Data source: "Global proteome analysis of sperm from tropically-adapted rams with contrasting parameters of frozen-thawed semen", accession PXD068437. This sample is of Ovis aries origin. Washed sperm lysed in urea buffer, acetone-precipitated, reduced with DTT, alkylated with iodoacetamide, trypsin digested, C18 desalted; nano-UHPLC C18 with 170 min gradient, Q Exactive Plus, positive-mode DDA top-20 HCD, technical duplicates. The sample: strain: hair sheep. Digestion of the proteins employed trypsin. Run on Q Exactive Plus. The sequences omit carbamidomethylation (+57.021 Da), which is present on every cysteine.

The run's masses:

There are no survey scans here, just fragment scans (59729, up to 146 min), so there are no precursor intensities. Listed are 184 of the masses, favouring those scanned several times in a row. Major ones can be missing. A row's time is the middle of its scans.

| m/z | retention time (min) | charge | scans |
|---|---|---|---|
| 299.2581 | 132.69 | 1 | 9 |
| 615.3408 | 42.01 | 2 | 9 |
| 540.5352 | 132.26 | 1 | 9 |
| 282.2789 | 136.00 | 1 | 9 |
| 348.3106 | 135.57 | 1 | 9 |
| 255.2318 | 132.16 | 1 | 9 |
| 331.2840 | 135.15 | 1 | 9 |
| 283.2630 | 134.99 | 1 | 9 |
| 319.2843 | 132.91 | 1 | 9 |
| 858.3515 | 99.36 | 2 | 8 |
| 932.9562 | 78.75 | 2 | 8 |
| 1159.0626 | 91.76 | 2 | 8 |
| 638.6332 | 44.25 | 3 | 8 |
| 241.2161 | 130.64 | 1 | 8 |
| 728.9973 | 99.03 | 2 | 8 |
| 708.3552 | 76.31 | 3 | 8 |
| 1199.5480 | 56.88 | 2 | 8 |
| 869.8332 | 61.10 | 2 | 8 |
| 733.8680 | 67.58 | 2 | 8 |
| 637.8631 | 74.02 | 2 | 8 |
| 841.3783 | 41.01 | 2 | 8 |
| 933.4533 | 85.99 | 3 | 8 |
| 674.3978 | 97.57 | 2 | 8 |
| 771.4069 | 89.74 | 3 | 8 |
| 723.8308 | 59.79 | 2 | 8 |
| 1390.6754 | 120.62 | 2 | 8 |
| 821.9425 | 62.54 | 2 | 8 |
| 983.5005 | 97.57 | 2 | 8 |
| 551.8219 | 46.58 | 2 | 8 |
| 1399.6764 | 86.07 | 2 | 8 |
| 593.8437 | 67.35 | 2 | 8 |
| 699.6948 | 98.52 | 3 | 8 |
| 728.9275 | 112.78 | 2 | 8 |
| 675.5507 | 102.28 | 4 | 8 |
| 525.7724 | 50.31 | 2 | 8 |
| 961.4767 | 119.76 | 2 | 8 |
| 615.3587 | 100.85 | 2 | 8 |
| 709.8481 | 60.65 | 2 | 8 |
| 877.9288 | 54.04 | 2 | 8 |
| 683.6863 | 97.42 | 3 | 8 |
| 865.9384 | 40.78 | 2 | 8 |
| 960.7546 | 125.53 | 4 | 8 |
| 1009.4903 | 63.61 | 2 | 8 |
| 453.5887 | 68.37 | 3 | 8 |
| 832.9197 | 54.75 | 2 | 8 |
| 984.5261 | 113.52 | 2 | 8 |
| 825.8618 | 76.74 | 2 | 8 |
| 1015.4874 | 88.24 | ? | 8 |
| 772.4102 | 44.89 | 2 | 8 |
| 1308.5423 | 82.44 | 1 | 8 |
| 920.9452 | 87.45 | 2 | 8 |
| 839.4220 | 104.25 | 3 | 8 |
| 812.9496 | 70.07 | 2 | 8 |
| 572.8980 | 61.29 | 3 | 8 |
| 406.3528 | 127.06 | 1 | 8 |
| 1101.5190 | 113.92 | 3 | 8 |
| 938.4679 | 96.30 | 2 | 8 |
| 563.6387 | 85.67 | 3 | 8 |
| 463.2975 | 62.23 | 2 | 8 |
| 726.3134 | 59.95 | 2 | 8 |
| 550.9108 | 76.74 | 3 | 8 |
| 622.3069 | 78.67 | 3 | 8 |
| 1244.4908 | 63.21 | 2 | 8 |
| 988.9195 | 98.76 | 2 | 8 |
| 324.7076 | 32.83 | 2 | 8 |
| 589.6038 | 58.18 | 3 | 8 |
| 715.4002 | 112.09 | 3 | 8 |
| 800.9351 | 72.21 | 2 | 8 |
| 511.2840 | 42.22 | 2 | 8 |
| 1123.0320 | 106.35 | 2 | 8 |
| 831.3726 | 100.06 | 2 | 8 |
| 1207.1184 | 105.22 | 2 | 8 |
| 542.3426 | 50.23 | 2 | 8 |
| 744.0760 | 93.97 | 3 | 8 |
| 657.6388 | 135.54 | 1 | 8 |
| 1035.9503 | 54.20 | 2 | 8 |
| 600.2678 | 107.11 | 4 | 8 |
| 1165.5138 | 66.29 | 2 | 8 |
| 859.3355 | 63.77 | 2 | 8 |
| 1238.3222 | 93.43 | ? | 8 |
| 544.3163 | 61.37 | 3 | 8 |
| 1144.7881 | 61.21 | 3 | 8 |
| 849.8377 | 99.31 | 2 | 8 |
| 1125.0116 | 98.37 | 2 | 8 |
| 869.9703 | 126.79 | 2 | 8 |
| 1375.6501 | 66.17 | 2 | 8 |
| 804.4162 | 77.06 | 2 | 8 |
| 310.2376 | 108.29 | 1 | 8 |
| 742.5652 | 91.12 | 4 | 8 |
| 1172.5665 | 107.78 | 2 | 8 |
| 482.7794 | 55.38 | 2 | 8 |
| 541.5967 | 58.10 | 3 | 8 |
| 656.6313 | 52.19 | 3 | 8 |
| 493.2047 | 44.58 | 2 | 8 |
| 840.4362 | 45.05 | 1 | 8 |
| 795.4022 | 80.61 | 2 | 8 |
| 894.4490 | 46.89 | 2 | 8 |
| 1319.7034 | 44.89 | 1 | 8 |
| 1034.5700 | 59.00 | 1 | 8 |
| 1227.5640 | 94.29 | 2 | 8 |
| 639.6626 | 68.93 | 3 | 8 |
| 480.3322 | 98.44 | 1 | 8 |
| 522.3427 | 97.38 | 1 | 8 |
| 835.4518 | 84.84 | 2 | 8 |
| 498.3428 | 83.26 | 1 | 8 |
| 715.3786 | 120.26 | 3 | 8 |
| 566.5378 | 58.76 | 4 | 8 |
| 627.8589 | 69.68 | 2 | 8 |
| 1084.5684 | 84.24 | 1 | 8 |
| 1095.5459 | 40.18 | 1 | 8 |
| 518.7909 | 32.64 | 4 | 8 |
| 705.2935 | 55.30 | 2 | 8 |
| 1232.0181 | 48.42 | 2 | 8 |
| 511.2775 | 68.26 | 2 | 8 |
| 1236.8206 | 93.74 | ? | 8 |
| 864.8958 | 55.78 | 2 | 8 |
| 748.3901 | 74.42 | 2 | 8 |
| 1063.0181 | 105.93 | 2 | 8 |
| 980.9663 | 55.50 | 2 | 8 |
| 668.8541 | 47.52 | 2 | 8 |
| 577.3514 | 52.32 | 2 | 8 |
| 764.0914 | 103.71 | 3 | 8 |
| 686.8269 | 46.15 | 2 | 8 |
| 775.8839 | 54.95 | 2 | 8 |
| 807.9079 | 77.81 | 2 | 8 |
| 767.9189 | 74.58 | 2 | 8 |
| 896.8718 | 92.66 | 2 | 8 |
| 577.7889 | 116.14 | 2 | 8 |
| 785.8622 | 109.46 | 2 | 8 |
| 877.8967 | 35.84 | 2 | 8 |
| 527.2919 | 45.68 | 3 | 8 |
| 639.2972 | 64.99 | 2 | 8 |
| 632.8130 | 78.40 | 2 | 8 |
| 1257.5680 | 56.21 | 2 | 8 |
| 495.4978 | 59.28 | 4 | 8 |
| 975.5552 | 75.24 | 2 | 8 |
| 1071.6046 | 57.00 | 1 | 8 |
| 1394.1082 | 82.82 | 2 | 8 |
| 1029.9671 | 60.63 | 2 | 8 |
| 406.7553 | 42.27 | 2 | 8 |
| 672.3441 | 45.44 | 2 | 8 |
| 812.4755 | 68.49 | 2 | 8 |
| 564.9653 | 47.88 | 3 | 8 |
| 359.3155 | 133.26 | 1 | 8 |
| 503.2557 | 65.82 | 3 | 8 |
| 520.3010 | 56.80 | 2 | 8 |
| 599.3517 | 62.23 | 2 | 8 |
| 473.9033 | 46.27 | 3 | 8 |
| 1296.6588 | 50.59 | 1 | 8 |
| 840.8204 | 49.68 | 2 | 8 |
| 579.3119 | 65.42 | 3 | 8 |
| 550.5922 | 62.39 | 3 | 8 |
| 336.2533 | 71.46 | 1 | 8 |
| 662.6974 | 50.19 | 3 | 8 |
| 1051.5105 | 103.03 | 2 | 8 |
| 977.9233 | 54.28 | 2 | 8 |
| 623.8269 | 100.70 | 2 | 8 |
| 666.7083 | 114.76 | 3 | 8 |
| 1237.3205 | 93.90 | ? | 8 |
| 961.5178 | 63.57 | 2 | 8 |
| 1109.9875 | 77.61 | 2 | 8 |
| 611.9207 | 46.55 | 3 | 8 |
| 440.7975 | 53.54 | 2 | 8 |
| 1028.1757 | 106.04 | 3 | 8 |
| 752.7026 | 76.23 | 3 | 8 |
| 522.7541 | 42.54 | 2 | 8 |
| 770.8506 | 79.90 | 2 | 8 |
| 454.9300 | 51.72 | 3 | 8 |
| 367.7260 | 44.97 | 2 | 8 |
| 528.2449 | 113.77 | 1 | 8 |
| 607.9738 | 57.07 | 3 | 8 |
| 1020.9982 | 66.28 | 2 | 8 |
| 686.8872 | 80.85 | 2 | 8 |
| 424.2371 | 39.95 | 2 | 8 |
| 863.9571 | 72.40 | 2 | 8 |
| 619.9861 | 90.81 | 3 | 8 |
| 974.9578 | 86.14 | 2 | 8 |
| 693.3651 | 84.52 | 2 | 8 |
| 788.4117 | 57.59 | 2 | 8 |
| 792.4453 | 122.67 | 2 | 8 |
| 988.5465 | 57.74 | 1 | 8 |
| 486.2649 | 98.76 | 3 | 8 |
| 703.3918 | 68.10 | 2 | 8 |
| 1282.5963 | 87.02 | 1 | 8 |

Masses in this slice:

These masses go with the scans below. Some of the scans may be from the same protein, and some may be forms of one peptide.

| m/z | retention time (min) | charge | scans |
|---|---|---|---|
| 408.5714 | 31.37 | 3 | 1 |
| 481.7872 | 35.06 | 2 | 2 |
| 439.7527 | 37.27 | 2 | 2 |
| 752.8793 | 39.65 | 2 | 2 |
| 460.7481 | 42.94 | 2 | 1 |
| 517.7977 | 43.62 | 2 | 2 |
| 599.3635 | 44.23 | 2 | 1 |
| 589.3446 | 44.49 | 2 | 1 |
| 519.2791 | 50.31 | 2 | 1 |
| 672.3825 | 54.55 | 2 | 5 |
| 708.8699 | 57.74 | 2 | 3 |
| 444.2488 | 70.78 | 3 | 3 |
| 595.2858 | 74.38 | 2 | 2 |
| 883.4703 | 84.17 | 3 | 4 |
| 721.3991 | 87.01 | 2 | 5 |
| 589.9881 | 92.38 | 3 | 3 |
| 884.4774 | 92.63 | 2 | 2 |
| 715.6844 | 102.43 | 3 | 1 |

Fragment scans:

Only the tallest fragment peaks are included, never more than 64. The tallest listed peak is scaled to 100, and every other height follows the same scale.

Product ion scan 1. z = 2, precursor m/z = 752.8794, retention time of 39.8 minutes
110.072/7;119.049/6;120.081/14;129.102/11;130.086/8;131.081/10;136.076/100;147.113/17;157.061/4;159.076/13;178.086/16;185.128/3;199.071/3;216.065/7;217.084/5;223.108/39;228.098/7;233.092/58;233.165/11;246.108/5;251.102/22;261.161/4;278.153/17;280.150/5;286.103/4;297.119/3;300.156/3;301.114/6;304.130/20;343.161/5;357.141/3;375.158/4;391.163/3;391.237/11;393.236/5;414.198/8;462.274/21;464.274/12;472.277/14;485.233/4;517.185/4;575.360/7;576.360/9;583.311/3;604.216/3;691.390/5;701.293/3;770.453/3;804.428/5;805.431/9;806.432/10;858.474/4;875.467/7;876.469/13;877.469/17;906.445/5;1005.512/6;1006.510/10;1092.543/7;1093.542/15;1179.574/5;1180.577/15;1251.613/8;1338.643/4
Interpreted peaks: 120.081 (immonium F) | 129.102 (y_1-H2O+) | 130.086 (y_1-NH3+) | 147.113 (y_1+) | 233.165 (a_2+) | 261.161 (b_2+) | 472.277 (y_4+) | 583.311 (y_5-NH3+) | 770.453 (y_7+)
Matches: {"FLEDTEGIQPEVK": 0.90}
Protein: Dynein axonemal heavy chain 17 (DNAH17, A0AC11BM36)

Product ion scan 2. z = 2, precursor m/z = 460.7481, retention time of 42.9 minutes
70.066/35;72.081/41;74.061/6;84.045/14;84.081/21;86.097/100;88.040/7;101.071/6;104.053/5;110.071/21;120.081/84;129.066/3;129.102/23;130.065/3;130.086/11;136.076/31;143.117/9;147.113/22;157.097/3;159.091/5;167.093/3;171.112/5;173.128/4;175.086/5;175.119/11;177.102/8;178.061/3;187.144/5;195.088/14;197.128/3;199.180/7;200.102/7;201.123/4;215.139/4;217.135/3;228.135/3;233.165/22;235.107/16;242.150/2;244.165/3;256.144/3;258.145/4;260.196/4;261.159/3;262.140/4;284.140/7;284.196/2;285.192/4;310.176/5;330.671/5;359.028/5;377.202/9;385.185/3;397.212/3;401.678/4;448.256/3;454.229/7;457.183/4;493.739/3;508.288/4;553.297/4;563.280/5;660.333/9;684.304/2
Interpreted peaks: 70.066 (immonium P) | 74.061 (immonium T) | 84.045 (immonium E-H2O) | 84.081 (immonium K-NH3) | 86.097 (immonium L/I) | 120.081 (immonium F) | 129.102 (y_1-H2O+) | 130.086 (y_1-NH3+) | 147.113 (y_1+) | 159.091 (immonium W) | 233.165 (a_2+) | 256.144 (internal PW-CO) | 258.145 (y_2-H2O+) | 261.159 (b_2+) | 284.140 (internal PW) | 330.671 (y_5++) | 377.202 (y_3+) | 385.185 (internal PWT) | 563.280 (y_4+) | 660.333 (y_5+)
Matches: {"FLPWTEK": 0.50}
Protein: Dynein axonemal heavy chain 17 (DNAH17, A0AC11BM36), if the peptide is right

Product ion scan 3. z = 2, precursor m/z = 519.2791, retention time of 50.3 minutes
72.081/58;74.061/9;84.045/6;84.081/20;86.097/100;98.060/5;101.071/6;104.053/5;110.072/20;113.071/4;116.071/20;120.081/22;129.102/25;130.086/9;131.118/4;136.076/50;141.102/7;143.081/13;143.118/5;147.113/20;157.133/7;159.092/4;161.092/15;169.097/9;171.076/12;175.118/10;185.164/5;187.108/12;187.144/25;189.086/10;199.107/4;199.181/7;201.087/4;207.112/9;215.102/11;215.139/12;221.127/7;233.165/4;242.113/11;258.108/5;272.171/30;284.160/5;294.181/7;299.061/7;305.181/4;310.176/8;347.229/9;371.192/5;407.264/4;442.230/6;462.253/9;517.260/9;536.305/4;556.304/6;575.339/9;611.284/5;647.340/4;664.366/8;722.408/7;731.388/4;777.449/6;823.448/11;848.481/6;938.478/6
Interpreted peaks: 72.081 (immonium V) | 74.061 (immonium T) | 84.081 (immonium K-NH3) | 86.097 (immonium L/I) | 120.081 (immonium F) | 129.102 (y_1-H2O+) | 130.086 (y_1-NH3+) | 147.113 (y_1+) | 187.108 (a_2+) | 215.102 (b_2+) | 347.229 (y_3+) | 462.253 (y_4+) | 575.339 (y_5+) | 722.408 (y_6+) | 823.448 (y_7+) | 938.478 (y_8+)
Matches: {"VDTFLDSLK": 0.99}
Protein: Dynein axonemal heavy chain 17 (DNAH17, A0AC11BM36)

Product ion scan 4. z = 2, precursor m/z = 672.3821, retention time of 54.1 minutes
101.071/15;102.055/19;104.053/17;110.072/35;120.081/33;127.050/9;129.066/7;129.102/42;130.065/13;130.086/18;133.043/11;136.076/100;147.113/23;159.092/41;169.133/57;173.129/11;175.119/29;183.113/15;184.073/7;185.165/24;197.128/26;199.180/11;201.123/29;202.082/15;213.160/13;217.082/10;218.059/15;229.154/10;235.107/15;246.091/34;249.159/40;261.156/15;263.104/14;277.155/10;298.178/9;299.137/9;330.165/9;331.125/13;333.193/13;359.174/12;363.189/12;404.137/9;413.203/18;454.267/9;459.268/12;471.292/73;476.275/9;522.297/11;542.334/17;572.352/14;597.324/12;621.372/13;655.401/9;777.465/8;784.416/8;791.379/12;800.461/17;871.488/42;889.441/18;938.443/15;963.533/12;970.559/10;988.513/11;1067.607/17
Interpreted peaks: 129.102 (y_1-H2O+) | 130.086 (y_1-NH3+) | 136.076 (immonium Y) | 147.113 (y_1+) | 249.159 (a_2+) | 261.156 (y_2+) | 277.155 (b_2+) | 298.178 (internal PVT) | 330.165 (internal TDL) | 413.203 (internal PVTD) | 454.267 (y_4-NH3+) | 471.292 (y_4+) | 542.334 (y_5+) | 597.324 (internal PVTDLA) | 784.416 (b_7-H2O+) | 871.488 (y_8+) | 970.559 (y_9+) | 1067.607 (y_10+)
Matches: {"YLPVTDLAPLNK": 0.99}
Protein: Dynein axonemal heavy chain 17 (DNAH17, A0AC11BM36)

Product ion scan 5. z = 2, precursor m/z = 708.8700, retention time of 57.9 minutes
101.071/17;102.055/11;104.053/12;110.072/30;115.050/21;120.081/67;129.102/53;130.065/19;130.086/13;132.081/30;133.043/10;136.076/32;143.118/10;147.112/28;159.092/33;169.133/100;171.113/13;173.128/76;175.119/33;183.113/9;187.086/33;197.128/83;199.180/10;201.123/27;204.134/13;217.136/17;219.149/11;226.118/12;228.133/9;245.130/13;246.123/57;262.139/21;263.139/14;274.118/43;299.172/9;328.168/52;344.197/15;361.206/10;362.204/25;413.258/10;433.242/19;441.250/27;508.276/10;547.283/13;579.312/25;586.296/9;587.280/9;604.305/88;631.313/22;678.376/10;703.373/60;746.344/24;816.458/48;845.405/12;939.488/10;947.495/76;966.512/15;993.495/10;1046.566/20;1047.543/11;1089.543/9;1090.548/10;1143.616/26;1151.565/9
Interpreted peaks: 104.053 (immonium M) | 129.102 (y_1-H2O+) | 130.086 (y_1-NH3+) | 147.112 (y_1+) | 159.092 (immonium W) | 204.134 (y_2+) | 246.123 (a_2+) | 274.118 (b_2+) | 328.168 (internal PVM) | 344.197 (y_4-H2O+) | 362.204 (y_4+) | 433.242 (y_5+) | 441.250 (internal PVML) | 547.283 (y_6+) | 586.296 (y_7-H2O+) | 587.280 (y_7-NH3+) | 604.305 (y_7+) | 703.373 (y_8+) | 816.458 (y_9+) | 947.495 (y_10+) | 1046.566 (y_11+) | 1143.616 (y_12+)
Matches: {"SWPVMLVGNAGTGK": 0.99}
Protein: Dynein axonemal heavy chain 17 (DNAH17, A0AC11BM36)
Apparently also in the isolation window: TVM(ox)ENFVAFVDK/2 at m/z 708.35, with 201.123 (b_2+) | 262.139 (y_2+) | 361.206 (y_3+) | 508.276 (y_4+) | 579.312 (y_5+) | 939.488 (y_8+)

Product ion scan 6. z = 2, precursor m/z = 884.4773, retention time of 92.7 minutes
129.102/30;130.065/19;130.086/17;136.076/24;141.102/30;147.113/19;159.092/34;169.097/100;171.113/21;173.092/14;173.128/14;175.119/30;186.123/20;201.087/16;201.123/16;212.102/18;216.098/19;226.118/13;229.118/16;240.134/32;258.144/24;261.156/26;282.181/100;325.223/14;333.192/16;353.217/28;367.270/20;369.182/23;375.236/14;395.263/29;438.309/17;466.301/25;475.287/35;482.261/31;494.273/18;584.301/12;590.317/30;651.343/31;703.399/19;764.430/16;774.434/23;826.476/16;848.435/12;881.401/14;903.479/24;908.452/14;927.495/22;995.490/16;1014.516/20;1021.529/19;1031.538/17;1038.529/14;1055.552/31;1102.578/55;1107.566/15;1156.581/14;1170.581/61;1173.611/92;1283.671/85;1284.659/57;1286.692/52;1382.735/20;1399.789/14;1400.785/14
Interpreted peaks: 129.102 (y_1-H2O+) | 130.086 (y_1-NH3+) | 147.113 (y_1+) | 173.092 (a_2+) | 201.087 (b_2+) | 261.156 (y_2+) | 282.181 (internal PAL) | 395.263 (internal PALL) | 466.301 (internal PALLA) | 475.287 (y_4+) | 482.261 (b_5+) | 590.317 (y_5+) | 703.399 (y_6+) | 774.434 (y_7+) | 903.479 (y_8+) | 1014.516 (y_9-NH3+) | 1031.538 (y_9+) | 1102.578 (y_10+) | 1156.581 (y_11-NH3+) | 1173.611 (y_11+) | 1286.692 (y_12+) | 1399.789 (y_13+) | 1400.785 (y_13+ iso1)
Matches: {"AEPALLAAQEALDTLNK": 0.99}
Protein: Dynein axonemal heavy chain 17 (DNAH17, A0AC11BM36)

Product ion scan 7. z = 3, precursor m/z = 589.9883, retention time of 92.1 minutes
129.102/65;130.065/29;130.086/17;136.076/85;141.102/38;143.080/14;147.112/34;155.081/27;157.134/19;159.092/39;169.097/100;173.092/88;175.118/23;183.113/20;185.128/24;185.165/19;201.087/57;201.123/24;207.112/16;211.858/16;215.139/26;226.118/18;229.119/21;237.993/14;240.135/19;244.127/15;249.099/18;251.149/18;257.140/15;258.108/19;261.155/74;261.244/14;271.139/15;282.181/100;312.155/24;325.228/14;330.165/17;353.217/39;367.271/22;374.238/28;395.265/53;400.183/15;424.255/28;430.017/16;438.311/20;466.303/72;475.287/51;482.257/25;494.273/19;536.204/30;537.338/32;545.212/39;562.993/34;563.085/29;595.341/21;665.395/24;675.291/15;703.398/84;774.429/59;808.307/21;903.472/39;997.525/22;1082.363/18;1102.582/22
The same neutral mass as scan 6, in a different charge state. Shared peaks include scan 6's b_5+, y_1+, y_2+, y_4+, y_6+, y_7+, y_8+ and y_10+.
Interpreted peaks: 129.102 (y_1-H2O+) | 130.086 (y_1-NH3+) | 147.112 (y_1+) | 173.092 (a_2+) | 201.087 (b_2+) | 244.127 (y_2-NH3+) | 261.155 (y_2+) | 271.139 (internal AAQ) | 282.181 (internal PAL) | 312.155 (internal LDT-H2O) | 330.165 (internal LDT) | 374.238 (y_3+) | 395.265 (internal PALL) | 400.183 (internal AAQE) | 466.303 (internal PALLA) | 475.287 (y_4+) | 482.257 (b_5+) | 537.338 (internal PALLAA) | 595.341 (b_6+) | 703.398 (y_6+) | 774.429 (y_7+) | 903.472 (y_8+) | 1102.582 (y_10+)
Matches: {"AEPALLAAQEALDTLNK": 0.99}
Protein: Dynein axonemal heavy chain 17 (DNAH17, A0AC11BM36)

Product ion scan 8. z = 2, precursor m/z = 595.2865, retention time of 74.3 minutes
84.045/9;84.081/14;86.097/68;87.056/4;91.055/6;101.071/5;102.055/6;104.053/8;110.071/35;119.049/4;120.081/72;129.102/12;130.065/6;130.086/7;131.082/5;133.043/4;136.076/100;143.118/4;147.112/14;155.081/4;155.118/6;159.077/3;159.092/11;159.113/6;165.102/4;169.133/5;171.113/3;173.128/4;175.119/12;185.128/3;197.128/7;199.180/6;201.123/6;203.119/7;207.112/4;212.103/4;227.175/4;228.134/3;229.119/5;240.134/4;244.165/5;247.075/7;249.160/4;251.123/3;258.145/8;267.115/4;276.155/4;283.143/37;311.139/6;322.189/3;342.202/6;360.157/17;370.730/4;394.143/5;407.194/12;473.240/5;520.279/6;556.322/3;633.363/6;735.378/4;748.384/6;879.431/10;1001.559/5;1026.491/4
Interpreted peaks: 84.045 (immonium E-H2O) | 84.081 (immonium K-NH3) | 86.097 (immonium L/I) | 102.055 (immonium E) | 104.053 (immonium M) | 120.081 (immonium F) | 129.102 (y_1-H2O+) | 130.086 (y_1-NH3+) | 136.076 (immonium Y) | 147.112 (y_1+) | 199.180 (internal LL-CO) | 201.123 (internal DL-CO) | 227.175 (internal LL) | 229.119 (internal DL) | 247.075 (internal MD) | 258.145 (y_2-H2O+) | 276.155 (y_2+) | 283.143 (a_2+) | 311.139 (b_2+) | 342.202 (internal DLL) | 360.157 (internal MDL) | 394.143 (internal FMD) | 407.194 (y_3+) | 473.240 (internal MDLL) | 520.279 (y_4+) | 633.363 (y_5+) | 748.384 (y_6+) | 879.431 (y_7+) | 1026.491 (y_8+)
Matches: {"YFMDLLMEK": 0.99}
Protein: Dynein axonemal heavy chain 17 (DNAH17, A0AC11BM36)

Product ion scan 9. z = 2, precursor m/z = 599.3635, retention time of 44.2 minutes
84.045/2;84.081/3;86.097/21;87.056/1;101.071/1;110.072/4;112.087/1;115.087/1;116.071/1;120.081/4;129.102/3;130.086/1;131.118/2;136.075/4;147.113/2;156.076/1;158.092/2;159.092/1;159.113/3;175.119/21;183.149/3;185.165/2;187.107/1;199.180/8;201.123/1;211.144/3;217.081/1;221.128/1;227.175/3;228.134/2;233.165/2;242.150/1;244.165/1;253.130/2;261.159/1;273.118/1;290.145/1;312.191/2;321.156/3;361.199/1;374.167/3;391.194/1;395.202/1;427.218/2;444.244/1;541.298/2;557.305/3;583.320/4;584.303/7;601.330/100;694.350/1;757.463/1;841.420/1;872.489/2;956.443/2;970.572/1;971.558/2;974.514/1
Interpreted peaks: 84.045 (immonium Q-NH3) | 84.081 (immonium K-NH3) | 86.097 (immonium L/I) | 101.071 (immonium Q) | 129.102 (y_1-H2O+) | 130.086 (y_1-NH3+) | 147.113 (y_1+) | 199.180 (a_2+) | 227.175 (b_2+) | 757.463 (y_7+) | 872.489 (y_8+) | 971.558 (y_9+)
Matches: {"LIVDAQLQGIK": 0.65}
Protein: Dynein axonemal heavy chain 17 (DNAH17, A0AC11BM36), if the peptide is right

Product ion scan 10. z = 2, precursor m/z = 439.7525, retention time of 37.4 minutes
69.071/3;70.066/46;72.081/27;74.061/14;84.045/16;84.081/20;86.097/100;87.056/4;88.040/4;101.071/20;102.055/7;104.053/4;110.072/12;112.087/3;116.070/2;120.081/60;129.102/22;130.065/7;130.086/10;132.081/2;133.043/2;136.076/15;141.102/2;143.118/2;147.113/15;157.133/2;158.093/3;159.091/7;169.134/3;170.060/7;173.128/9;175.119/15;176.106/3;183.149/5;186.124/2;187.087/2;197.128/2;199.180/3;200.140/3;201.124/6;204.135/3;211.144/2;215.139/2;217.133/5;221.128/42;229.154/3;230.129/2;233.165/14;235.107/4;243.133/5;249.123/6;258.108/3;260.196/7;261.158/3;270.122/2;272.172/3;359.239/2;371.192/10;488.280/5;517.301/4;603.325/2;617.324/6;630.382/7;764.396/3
Interpreted peaks: 74.061 (a_1+) | 84.045 (immonium E-H2O) | 84.081 (immonium K-NH3) | 86.097 (immonium L/I) | 101.071 (immonium Q) | 102.055 (immonium E) | 120.081 (immonium F) | 129.102 (y_1-H2O+) | 130.086 (y_1-NH3+) | 147.113 (y_1+) | 215.139 (internal LE-CO) | 221.128 (a_2+) | 233.165 (internal FL-CO) | 243.133 (internal LE) | 249.123 (b_2+) | 258.108 (internal EQ) | 260.196 (y_2+) | 261.158 (internal FL) | 371.192 (internal LEQ) | 517.301 (y_4+) | 630.382 (y_5+)
Matches: {"TFLEQIK": 0.90}
Protein: Dynein axonemal heavy chain 17 (DNAH17, A0AC11BM36)

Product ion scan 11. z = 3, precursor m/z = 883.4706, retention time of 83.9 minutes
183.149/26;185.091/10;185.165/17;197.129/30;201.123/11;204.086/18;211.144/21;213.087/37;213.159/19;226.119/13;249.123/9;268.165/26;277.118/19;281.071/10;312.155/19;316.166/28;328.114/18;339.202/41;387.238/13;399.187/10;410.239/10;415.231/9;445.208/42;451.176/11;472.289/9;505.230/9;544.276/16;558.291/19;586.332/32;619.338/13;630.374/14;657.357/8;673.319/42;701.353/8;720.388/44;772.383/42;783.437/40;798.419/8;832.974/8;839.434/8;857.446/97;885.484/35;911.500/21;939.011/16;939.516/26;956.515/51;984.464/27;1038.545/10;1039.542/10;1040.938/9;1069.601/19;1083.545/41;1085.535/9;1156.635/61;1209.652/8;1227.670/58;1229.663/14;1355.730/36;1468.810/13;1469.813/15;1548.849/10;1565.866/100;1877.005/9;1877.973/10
Interpreted peaks: 183.149 (internal PL-CO) | 185.091 (internal DP-CO) | 185.165 (internal LV-CO) | 197.129 (b_2+) | 201.123 (internal SL) | 211.144 (internal PL) | 213.087 (internal DP) | 213.159 (internal LV) | 249.123 (internal FE-CO) | 268.165 (b_3+) | 277.118 (internal FE) | 312.155 (internal PDV) | 316.166 (internal PAF) | 328.114 (internal DPD) | 339.202 (internal PLQ) | 387.238 (a_4+) | 410.239 (internal PLQA) | 415.231 (b_4+) | 445.208 (internal PAFE) | 505.230 (internal FELD) | 544.276 (b_5+) | 558.291 (internal PAFEL) | 619.338 (y_5+) | 657.357 (b_6+) | 673.319 (internal PAFELD) | 720.388 (y_6+) | 772.383 (b_7+) | 783.437 (y_14++) | 832.974 (y_15++) | 839.434 (y_7-H2O+) | 857.446 (y_7+) | 939.011 (y_17++) | 939.516 (y_17++ iso1) | 956.515 (y_8+) | 984.464 (b_9+) | 1069.601 (y_9+) | 1083.545 (b_10+) | 1156.635 (y_10+) | 1209.652 (y_11-H2O+) | 1227.670 (y_11+) | 1355.730 (y_12+) | 1468.810 (y_13+) | 1469.813 (y_13+ iso1) | 1548.849 (y_14-NH3+) | 1565.866 (y_14+) | 1877.005 (y_17+)
Matches: {"VPAFELDPDVPLQASLVHTTETIR": 0.99}
Protein: Dynein axonemal heavy chain 17 (DNAH17, A0AC11BM36)

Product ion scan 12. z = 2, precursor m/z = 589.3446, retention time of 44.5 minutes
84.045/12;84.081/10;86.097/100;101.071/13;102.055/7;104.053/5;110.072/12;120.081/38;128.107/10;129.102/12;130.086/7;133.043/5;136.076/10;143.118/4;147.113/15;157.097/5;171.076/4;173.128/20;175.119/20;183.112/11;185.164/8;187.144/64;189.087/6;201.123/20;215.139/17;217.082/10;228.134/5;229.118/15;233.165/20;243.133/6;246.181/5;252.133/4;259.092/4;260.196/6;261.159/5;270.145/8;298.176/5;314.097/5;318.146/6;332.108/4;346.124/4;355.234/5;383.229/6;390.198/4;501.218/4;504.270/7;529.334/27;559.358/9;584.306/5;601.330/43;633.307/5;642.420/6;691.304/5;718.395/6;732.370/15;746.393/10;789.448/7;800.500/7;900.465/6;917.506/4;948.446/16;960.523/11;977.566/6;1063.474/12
Interpreted peaks: 84.081 (immonium K-NH3) | 86.097 (immonium L/I) | 120.081 (immonium F) | 129.102 (y_1-H2O+) | 130.086 (y_1-NH3+) | 147.113 (y_1+) | 173.128 (a_2+) | 183.112 (b_2-H2O+) | 201.123 (b_2+) | 260.196 (y_2+) | 270.145 (b_3-H2O+) | 383.229 (internal LPTA) | 529.334 (y_5+) | 642.420 (y_6+) | 977.566 (y_9+)
Matches: {"VTSTFLPTAIK": 0.99}
Protein: Dynein axonemal heavy chain 17 (DNAH17, A0AC11BM36)
Apparently also in the isolation window: TITILEEEVK/2 at m/z 587.83, with 215.139 (b_2+) | 246.181 (y_2+) | 504.270 (y_4+) | 633.307 (y_5+) | 746.393 (y_6+) | 960.523 (y_8+)

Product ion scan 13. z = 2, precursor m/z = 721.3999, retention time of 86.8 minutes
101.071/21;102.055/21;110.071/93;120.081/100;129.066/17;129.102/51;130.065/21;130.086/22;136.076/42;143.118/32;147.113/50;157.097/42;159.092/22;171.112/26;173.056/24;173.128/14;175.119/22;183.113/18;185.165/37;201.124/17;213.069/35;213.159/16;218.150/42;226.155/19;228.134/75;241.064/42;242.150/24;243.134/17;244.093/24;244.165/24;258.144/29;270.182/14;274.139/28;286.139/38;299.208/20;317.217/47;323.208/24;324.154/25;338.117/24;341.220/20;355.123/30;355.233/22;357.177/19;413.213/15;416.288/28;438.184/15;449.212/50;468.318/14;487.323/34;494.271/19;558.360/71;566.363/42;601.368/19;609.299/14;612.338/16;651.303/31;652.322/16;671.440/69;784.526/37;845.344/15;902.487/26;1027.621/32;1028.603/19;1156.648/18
Interpreted peaks: 101.071 (immonium Q) | 102.055 (immonium E) | 129.102 (y_1-H2O+) | 130.086 (y_1-NH3+) | 147.113 (y_1+) | 173.056 (b_2+) | 201.124 (y_2-NH3+) | 218.150 (y_2+) | 242.150 (internal AAV) | 258.144 (a_3+) | 270.182 (internal AVV) | 286.139 (b_3+) | 299.208 (y_3-H2O+) | 317.217 (y_3+) | 341.220 (internal AAVV) | 355.233 (internal QLL) | 357.177 (internal DQL) | 416.288 (y_4+) | 487.323 (y_5+) | 558.360 (y_6+) | 671.440 (y_7+) | 784.526 (y_8+) | 1027.621 (y_10+) | 1156.648 (y_11+)
Matches: {"DGLEDQLLAAVVAK": 0.99}
Protein: Dynein axonemal heavy chain 17 (DNAH17, A0AC11BM36)

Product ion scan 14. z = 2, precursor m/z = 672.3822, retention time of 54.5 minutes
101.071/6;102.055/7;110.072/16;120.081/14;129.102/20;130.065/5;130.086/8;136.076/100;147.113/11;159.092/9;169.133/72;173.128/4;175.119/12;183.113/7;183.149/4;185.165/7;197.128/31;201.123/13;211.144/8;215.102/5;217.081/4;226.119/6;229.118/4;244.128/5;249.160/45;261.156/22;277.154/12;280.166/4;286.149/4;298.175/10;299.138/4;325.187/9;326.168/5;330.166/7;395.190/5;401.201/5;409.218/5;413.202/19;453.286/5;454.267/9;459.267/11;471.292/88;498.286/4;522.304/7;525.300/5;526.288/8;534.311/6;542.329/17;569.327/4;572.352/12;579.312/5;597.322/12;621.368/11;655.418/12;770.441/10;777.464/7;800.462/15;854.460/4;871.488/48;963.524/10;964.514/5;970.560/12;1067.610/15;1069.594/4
Same precursor as scan 4 and at about the same time. The peaks in common include that scan's b_2+, y_1+, y_2+, y_4+, y_5+, y_8+, y_9+ and y_10+.
Interpreted peaks: 129.102 (y_1-H2O+) | 130.086 (y_1-NH3+) | 136.076 (immonium Y) | 147.113 (y_1+) | 169.133 (internal PV-CO) | 173.128 (internal VT-CO) | 183.113 (internal VT-H2O) | 183.149 (internal LP-CO) | 197.128 (internal PV) | 201.123 (internal VT) | 211.144 (internal LP) | 217.081 (internal TD) | 229.118 (internal DL) | 244.128 (y_2-NH3+) | 249.160 (a_2+) | 261.156 (y_2+) | 277.154 (b_2+) | 280.166 (internal PVT-H2O) | 298.175 (internal PVT) | 325.187 (internal PLN) | 330.166 (internal TDL) | 401.201 (internal TDLA) | 413.202 (internal PVTD) | 454.267 (y_4-NH3+) | 471.292 (y_4+) | 525.300 (y_5-NH3+) | 526.288 (internal PVTDL) | 534.311 (y_10++) | 542.329 (y_5+) | 597.322 (internal PVTDLA) | 655.418 (y_6+) | 770.441 (y_7+) | 854.460 (y_8-NH3+) | 871.488 (y_8+) | 970.560 (y_9+) | 1067.610 (y_10+)
Matches: {"YLPVTDLAPLNK": 0.99}
Protein: Dynein axonemal heavy chain 17 (DNAH17, A0AC11BM36)

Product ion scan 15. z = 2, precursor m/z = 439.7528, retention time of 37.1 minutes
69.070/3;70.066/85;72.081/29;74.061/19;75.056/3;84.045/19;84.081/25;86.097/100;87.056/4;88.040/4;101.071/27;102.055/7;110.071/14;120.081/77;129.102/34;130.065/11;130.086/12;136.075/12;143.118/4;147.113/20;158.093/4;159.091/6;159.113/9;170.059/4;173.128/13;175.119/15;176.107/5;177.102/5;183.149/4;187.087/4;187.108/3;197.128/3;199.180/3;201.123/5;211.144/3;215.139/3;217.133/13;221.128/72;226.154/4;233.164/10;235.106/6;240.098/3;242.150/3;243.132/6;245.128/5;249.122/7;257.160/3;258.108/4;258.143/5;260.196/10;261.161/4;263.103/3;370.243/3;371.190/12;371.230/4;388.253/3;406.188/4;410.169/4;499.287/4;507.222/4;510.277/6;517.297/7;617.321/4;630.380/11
The same precursor as scan 10 and at about the same time. Recurring here: scan 10's b_2+, y_1+, y_2+, y_4+ and y_5+.
Interpreted peaks: 74.061 (a_1+) | 84.045 (immonium E-H2O) | 84.081 (immonium K-NH3) | 86.097 (immonium L/I) | 101.071 (immonium Q) | 102.055 (immonium E) | 120.081 (immonium F) | 129.102 (y_1-H2O+) | 130.086 (y_1-NH3+) | 147.113 (y_1+) | 215.139 (internal LE-CO) | 221.128 (a_2+) | 233.164 (internal FL-CO) | 240.098 (internal EQ-H2O) | 242.150 (internal QI) | 243.132 (internal LE) | 249.122 (b_2+) | 258.108 (internal EQ) | 260.196 (y_2+) | 261.161 (internal FL) | 370.243 (y_3-H2O+) | 371.190 (internal LEQ) | 371.230 (y_3-NH3+) | 388.253 (y_3+) | 499.287 (y_4-H2O+) | 517.297 (y_4+) | 630.380 (y_5+)
Matches: {"TFLEQIK": 0.99}
Protein: Dynein axonemal heavy chain 17 (DNAH17, A0AC11BM36)

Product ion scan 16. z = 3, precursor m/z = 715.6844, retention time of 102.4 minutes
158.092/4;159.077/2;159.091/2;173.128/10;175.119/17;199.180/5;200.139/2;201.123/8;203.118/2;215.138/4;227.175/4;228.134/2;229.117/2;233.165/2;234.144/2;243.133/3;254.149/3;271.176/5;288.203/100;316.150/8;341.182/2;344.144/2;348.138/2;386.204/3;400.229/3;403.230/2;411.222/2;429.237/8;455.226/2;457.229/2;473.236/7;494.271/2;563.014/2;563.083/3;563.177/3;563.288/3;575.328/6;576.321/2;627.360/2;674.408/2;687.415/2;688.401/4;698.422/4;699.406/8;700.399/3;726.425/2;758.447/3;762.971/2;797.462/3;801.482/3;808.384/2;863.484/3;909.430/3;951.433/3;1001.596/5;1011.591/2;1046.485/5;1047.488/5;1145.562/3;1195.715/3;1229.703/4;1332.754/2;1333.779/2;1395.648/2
Interpreted peaks: 159.077 (b_2+) | 234.144 (y_2+) | 254.149 (b_3-H2O+) | 341.182 (b_4-H2O+) | 455.226 (y_8++) | 808.384 (y_7+) | 909.430 (y_8+) | 1046.485 (y_9+) | 1047.488 (y_9+ iso1) | 1145.562 (y_10+) | 1395.648 (y_12+)
Matches: {"ASISLFMSYVHTTVNEMSK": 0.90}
Protein: Dynein axonemal heavy chain 17 (DNAH17, A0AC11BM36)
Apparently also in the isolation window: IEDEVLIHALTLAVQVPQR/3 at m/z 715.41, with 175.119 (y_1+) | 243.133 (b_2+) | 400.229 (y_3+) | 627.360 (y_5+) | 726.425 (y_6+) | 797.462 (y_7+) | 1011.591 (y_9+) | 1195.715 (y_11+)

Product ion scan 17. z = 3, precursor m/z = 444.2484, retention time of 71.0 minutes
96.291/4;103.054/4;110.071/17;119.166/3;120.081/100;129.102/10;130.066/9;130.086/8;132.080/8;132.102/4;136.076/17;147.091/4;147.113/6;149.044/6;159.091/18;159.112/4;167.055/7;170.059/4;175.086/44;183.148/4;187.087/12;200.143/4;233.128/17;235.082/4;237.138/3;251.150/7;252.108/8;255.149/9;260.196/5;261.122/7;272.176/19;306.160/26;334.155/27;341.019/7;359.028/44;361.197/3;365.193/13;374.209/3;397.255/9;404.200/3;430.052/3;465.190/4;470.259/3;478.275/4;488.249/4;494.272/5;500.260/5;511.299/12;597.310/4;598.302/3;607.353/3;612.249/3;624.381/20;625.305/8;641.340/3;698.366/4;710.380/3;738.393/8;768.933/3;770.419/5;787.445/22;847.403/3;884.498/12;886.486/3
Interpreted peaks: 110.071 (immonium H) | 120.081 (immonium F) | 129.102 (y_1-H2O+) | 130.086 (y_1-NH3+) | 136.076 (immonium Y) | 147.113 (y_1+) | 159.091 (immonium W) | 233.128 (internal PY-CO) | 251.150 (internal HL) | 252.108 (internal NH) | 260.196 (y_2+) | 261.122 (internal PY) | 306.160 (a_2+) | 334.155 (b_2+) | 365.193 (internal INH) | 374.209 (internal IPY) | 397.255 (y_3+) | 478.275 (internal INHL) | 488.249 (internal PYIN) | 494.272 (y_4-NH3+) | 511.299 (y_4+) | 607.353 (y_5-NH3+) | 624.381 (y_5+) | 625.305 (internal PYINH) | 738.393 (internal PYINHL) | 770.419 (y_6-NH3+) | 787.445 (y_6+) | 884.498 (y_7+)
Matches: {"FWIPYINHLK": 0.99}
Protein: Dynein axonemal heavy chain 17 (DNAH17, A0AC11BM36)

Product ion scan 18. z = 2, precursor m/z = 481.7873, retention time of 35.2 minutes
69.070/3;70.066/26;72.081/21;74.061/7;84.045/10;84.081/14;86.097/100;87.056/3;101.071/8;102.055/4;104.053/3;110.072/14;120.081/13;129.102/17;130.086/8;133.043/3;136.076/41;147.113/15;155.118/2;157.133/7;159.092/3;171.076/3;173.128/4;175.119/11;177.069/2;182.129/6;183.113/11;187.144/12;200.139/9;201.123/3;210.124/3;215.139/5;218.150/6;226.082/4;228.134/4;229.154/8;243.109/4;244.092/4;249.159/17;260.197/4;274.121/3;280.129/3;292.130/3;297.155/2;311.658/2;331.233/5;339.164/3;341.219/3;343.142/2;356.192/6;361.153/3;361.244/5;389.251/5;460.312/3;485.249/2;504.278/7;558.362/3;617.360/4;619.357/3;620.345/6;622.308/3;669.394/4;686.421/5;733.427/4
Interpreted peaks: 84.045 (immonium Q-NH3) | 84.081 (immonium K-NH3) | 86.097 (immonium L/I) | 87.056 (immonium N) | 101.071 (immonium Q) | 129.102 (y_1-H2O+) | 130.086 (y_1-NH3+) | 136.076 (immonium Y) | 147.113 (y_1+) | 200.139 (y_2-H2O+) | 201.123 (y_2-NH3+) | 218.150 (y_2+) | 249.159 (a_2+) | 331.233 (y_3+) | 341.219 (internal NLL) | 356.192 (internal QNL) | 558.362 (y_5+) | 669.394 (y_6-NH3+) | 686.421 (y_6+)
Matches: {"LYQNLLAK": 0.99}
Protein: Dynein axonemal heavy chain 17 (DNAH17, A0AC11BM36)

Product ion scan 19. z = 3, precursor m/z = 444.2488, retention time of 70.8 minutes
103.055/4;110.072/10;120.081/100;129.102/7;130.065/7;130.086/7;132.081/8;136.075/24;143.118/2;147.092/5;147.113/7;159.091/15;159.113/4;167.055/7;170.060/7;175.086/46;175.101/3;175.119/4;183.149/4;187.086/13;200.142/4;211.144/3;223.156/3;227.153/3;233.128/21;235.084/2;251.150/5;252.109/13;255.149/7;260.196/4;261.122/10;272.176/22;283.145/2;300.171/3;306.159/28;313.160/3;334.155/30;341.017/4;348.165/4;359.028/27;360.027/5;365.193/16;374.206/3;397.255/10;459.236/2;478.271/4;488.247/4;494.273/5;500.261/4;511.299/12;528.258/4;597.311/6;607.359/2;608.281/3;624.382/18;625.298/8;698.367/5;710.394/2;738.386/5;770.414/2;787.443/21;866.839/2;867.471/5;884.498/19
The same precursor as scan 17 and at about the same time. Shared peaks include that scan's b_2+, y_1+, y_2+, y_3+, y_4+, y_5+, y_6+ and y_7+.
Interpreted peaks: 110.072 (immonium H) | 120.081 (immonium F) | 129.102 (y_1-H2O+) | 130.086 (y_1-NH3+) | 136.075 (immonium Y) | 147.113 (y_1+) | 159.091 (immonium W) | 183.149 (internal IP-CO) | 211.144 (internal IP) | 223.156 (internal HL-CO) | 233.128 (internal PY-CO) | 251.150 (internal HL) | 252.109 (internal NH) | 260.196 (y_2+) | 261.122 (internal PY) | 272.176 (internal WI-CO) | 300.171 (internal WI) | 306.159 (a_2+) | 334.155 (b_2+) | 365.193 (internal INH) | 374.206 (internal IPY) | 397.255 (y_3+) | 488.247 (internal PYIN) | 494.273 (y_4-NH3+) | 511.299 (y_4+) | 528.258 (internal YINH) | 607.359 (y_5-NH3+) | 624.382 (y_5+) | 770.414 (y_6-NH3+) | 787.443 (y_6+) | 867.471 (y_7-NH3+) | 884.498 (y_7+)
Matches: {"FWIPYINHLK": 0.99}
Protein: Dynein axonemal heavy chain 17 (DNAH17, A0AC11BM36)

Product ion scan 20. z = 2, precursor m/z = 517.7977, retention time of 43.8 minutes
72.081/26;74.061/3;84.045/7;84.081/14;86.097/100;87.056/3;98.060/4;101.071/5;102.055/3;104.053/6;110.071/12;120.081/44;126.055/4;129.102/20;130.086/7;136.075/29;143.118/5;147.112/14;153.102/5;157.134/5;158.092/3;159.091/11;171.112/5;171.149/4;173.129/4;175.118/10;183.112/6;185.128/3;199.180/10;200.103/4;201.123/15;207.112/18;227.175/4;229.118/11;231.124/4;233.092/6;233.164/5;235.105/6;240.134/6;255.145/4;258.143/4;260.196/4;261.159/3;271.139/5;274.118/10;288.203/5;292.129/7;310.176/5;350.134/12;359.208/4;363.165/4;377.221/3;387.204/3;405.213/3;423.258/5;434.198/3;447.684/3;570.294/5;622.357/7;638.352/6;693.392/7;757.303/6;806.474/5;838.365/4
Interpreted peaks: 84.045 (immonium Q-NH3) | 84.081 (immonium K-NH3) | 86.097 (immonium L/I) | 101.071 (immonium Q) | 129.102 (y_1-H2O+) | 130.086 (y_1-NH3+) | 136.075 (immonium Y) | 147.112 (y_1+) | 201.123 (a_2+) | 229.118 (b_2+) | 260.196 (y_2+) | 271.139 (internal AAQ) | 363.165 (internal AQY) | 405.213 (internal QYI) | 423.258 (y_3+) | 622.357 (y_5+) | 693.392 (y_6+) | 806.474 (y_7+)
Matches: {"LDLAAQYIK": 0.99}
Protein: Dynein axonemal heavy chain 17 (DNAH17, A0AC11BM36)

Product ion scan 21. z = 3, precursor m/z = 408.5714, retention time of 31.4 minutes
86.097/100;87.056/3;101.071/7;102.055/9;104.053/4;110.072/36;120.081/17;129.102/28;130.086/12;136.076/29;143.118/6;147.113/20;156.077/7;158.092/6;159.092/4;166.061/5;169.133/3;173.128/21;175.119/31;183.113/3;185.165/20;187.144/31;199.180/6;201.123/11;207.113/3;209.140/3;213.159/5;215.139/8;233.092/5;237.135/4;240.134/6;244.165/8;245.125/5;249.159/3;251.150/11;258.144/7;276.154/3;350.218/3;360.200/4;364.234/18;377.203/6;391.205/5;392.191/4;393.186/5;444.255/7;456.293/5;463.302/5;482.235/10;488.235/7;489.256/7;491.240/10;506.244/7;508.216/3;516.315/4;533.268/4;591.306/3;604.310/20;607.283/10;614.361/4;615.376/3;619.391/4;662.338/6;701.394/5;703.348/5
Interpreted peaks: 86.097 (immonium L/I) | 102.055 (immonium E) | 110.072 (immonium H) | 129.102 (y_1-H2O+) | 130.086 (y_1-NH3+) | 147.113 (y_1+) | 199.180 (a_2+) | 258.144 (y_2-H2O+) | 276.154 (y_2+) | 350.218 (internal IHV) | 364.234 (b_3+) | 377.203 (y_3+) | 463.302 (b_4+) | 488.235 (y_4-H2O+) | 506.244 (y_4+) | 619.391 (b_6+) | 662.338 (y_6+)
Matches: {"LIHVVGVETEK": 0.99}
Protein: Dynein axonemal heavy chain 17 (DNAH17, A0AC11BM36)

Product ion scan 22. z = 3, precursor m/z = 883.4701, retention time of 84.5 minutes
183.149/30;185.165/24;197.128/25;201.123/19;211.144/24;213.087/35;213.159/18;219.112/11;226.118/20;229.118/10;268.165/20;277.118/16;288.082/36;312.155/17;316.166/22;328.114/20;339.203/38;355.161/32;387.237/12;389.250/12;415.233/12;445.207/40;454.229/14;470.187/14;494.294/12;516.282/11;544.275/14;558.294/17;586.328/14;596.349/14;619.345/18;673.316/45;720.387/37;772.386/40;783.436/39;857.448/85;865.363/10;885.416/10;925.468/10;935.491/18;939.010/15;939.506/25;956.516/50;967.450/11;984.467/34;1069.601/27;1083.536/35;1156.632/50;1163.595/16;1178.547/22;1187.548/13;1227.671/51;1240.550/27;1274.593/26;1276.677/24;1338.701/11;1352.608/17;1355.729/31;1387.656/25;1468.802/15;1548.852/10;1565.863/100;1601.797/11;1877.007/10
Same precursor as scan 11. Shared peaks include scan 11's y_10+, y_11+, y_12+, y_13+, y_14+, y_14++, y_17+ and y_17++.
Interpreted peaks: 183.149 (internal PL-CO) | 185.165 (internal LV-CO) | 197.128 (b_2+) | 201.123 (internal SL) | 211.144 (internal PL) | 213.087 (internal DP) | 213.159 (internal LV) | 219.112 (internal AF) | 229.118 (internal LD) | 268.165 (b_3+) | 277.118 (internal FE) | 312.155 (internal PDV) | 316.166 (internal PAF) | 328.114 (internal DPD) | 339.203 (internal PLQ) | 387.237 (a_4+) | 389.250 (y_3+) | 415.233 (b_4+) | 445.207 (internal PAFE) | 516.282 (a_5+) | 544.275 (b_5+) | 558.294 (internal PAFEL) | 619.345 (y_5+) | 673.316 (internal PAFELD) | 720.387 (y_6+) | 772.386 (b_7+) | 783.436 (y_14++) | 857.448 (y_7+) | 939.010 (y_17++) | 939.506 (y_17++ iso1) | 956.516 (y_8+) | 984.467 (b_9+) | 1069.601 (y_9+) | 1083.536 (b_10+) | 1156.632 (y_10+) | 1227.671 (y_11+) | 1338.701 (y_12-NH3+) | 1355.729 (y_12+) | 1468.802 (y_13+) | 1548.852 (y_14-NH3+) | 1565.863 (y_14+) | 1877.007 (y_17+)
Matches: {"VPAFELDPDVPLQASLVHTTETIR": 0.99}
Protein: Dynein axonemal heavy chain 17 (DNAH17, A0AC11BM36)

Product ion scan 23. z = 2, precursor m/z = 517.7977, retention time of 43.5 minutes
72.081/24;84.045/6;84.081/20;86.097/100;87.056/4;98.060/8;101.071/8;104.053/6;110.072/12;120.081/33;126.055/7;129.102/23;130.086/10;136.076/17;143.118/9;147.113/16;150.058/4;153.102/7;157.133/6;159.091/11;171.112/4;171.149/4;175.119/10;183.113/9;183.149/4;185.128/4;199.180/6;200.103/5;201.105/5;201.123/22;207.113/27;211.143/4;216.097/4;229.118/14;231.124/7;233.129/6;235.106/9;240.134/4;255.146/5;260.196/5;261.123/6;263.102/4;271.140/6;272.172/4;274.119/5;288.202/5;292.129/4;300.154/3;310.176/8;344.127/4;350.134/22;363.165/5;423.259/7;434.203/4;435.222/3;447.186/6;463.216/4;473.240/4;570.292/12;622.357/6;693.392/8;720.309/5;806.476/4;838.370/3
The same precursor as scan 20 and at about the same time. The peaks in common include scan 20's b_2+, y_1+, y_2+, y_3+, y_5+, y_6+ and y_7+.
Interpreted peaks: 84.045 (immonium Q-NH3) | 84.081 (immonium K-NH3) | 86.097 (immonium L/I) | 101.071 (immonium Q) | 129.102 (y_1-H2O+) | 130.086 (y_1-NH3+) | 136.076 (immonium Y) | 147.113 (y_1+) | 201.123 (a_2+) | 229.118 (b_2+) | 260.196 (y_2+) | 271.140 (internal AAQ) | 300.154 (internal DLA) | 363.165 (internal AQY) | 423.259 (y_3+) | 434.203 (internal AAQY) | 622.357 (y_5+) | 693.392 (y_6+) | 806.476 (y_7+)
Matches: {"LDLAAQYIK": 0.99}
Protein: Dynein axonemal heavy chain 17 (DNAH17, A0AC11BM36)

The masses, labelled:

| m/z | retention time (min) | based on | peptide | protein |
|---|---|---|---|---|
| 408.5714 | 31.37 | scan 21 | LIHVVGVETEK | DNAH17 |
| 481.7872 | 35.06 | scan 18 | LYQNLLAK | DNAH17 |
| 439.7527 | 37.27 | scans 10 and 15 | TFLEQIK | DNAH17 |
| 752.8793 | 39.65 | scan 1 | FLEDTEGIQPEVK | DNAH17 |
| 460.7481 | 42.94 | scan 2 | FLPWTEK (uncertain) | DNAH17, if the peptide is right |
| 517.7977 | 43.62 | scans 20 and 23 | LDLAAQYIK | DNAH17 |
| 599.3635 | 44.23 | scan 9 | LIVDAQLQGIK (uncertain) | DNAH17, if the peptide is right |
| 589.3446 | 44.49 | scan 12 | VTSTFLPTAIK | DNAH17 |
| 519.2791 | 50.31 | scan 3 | VDTFLDSLK | DNAH17 |
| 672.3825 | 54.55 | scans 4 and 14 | YLPVTDLAPLNK | DNAH17 |
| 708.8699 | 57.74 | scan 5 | SWPVMLVGNAGTGK | DNAH17 |
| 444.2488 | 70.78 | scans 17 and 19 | FWIPYINHLK | DNAH17 |
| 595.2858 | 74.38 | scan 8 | YFMDLLMEK | DNAH17 |
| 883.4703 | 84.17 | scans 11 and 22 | VPAFELDPDVPLQASLVHTTETIR | DNAH17 |
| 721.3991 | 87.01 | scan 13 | DGLEDQLLAAVVAK | DNAH17 |
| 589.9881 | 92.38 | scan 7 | AEPALLAAQEALDTLNK | DNAH17 |
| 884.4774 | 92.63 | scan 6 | AEPALLAAQEALDTLNK | DNAH17 |
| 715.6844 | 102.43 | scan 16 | ASISLFMSYVHTTVNEMSK | DNAH17 |

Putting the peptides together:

- Scans 1, 3, 4, 5, 6, 7, 8, 10, 11, 12, 13, 14, 15, 16, 17, 18, 19, 20, 21, 22 and 23: 15 peptides of Dynein axonemal heavy chain 17 (DNAH17, A0AC11BM36). These scans cover residues 2414-2437, 2440-2462, 2640-2650, 2745-2756, 2839-2847, 2973-3004, 3020-3034, 3084-3094, 3130-3146, 3195-3203, 3382-3391 and 3557-3570 of its 4463 residues. Scans 2 and 9 may belong here too.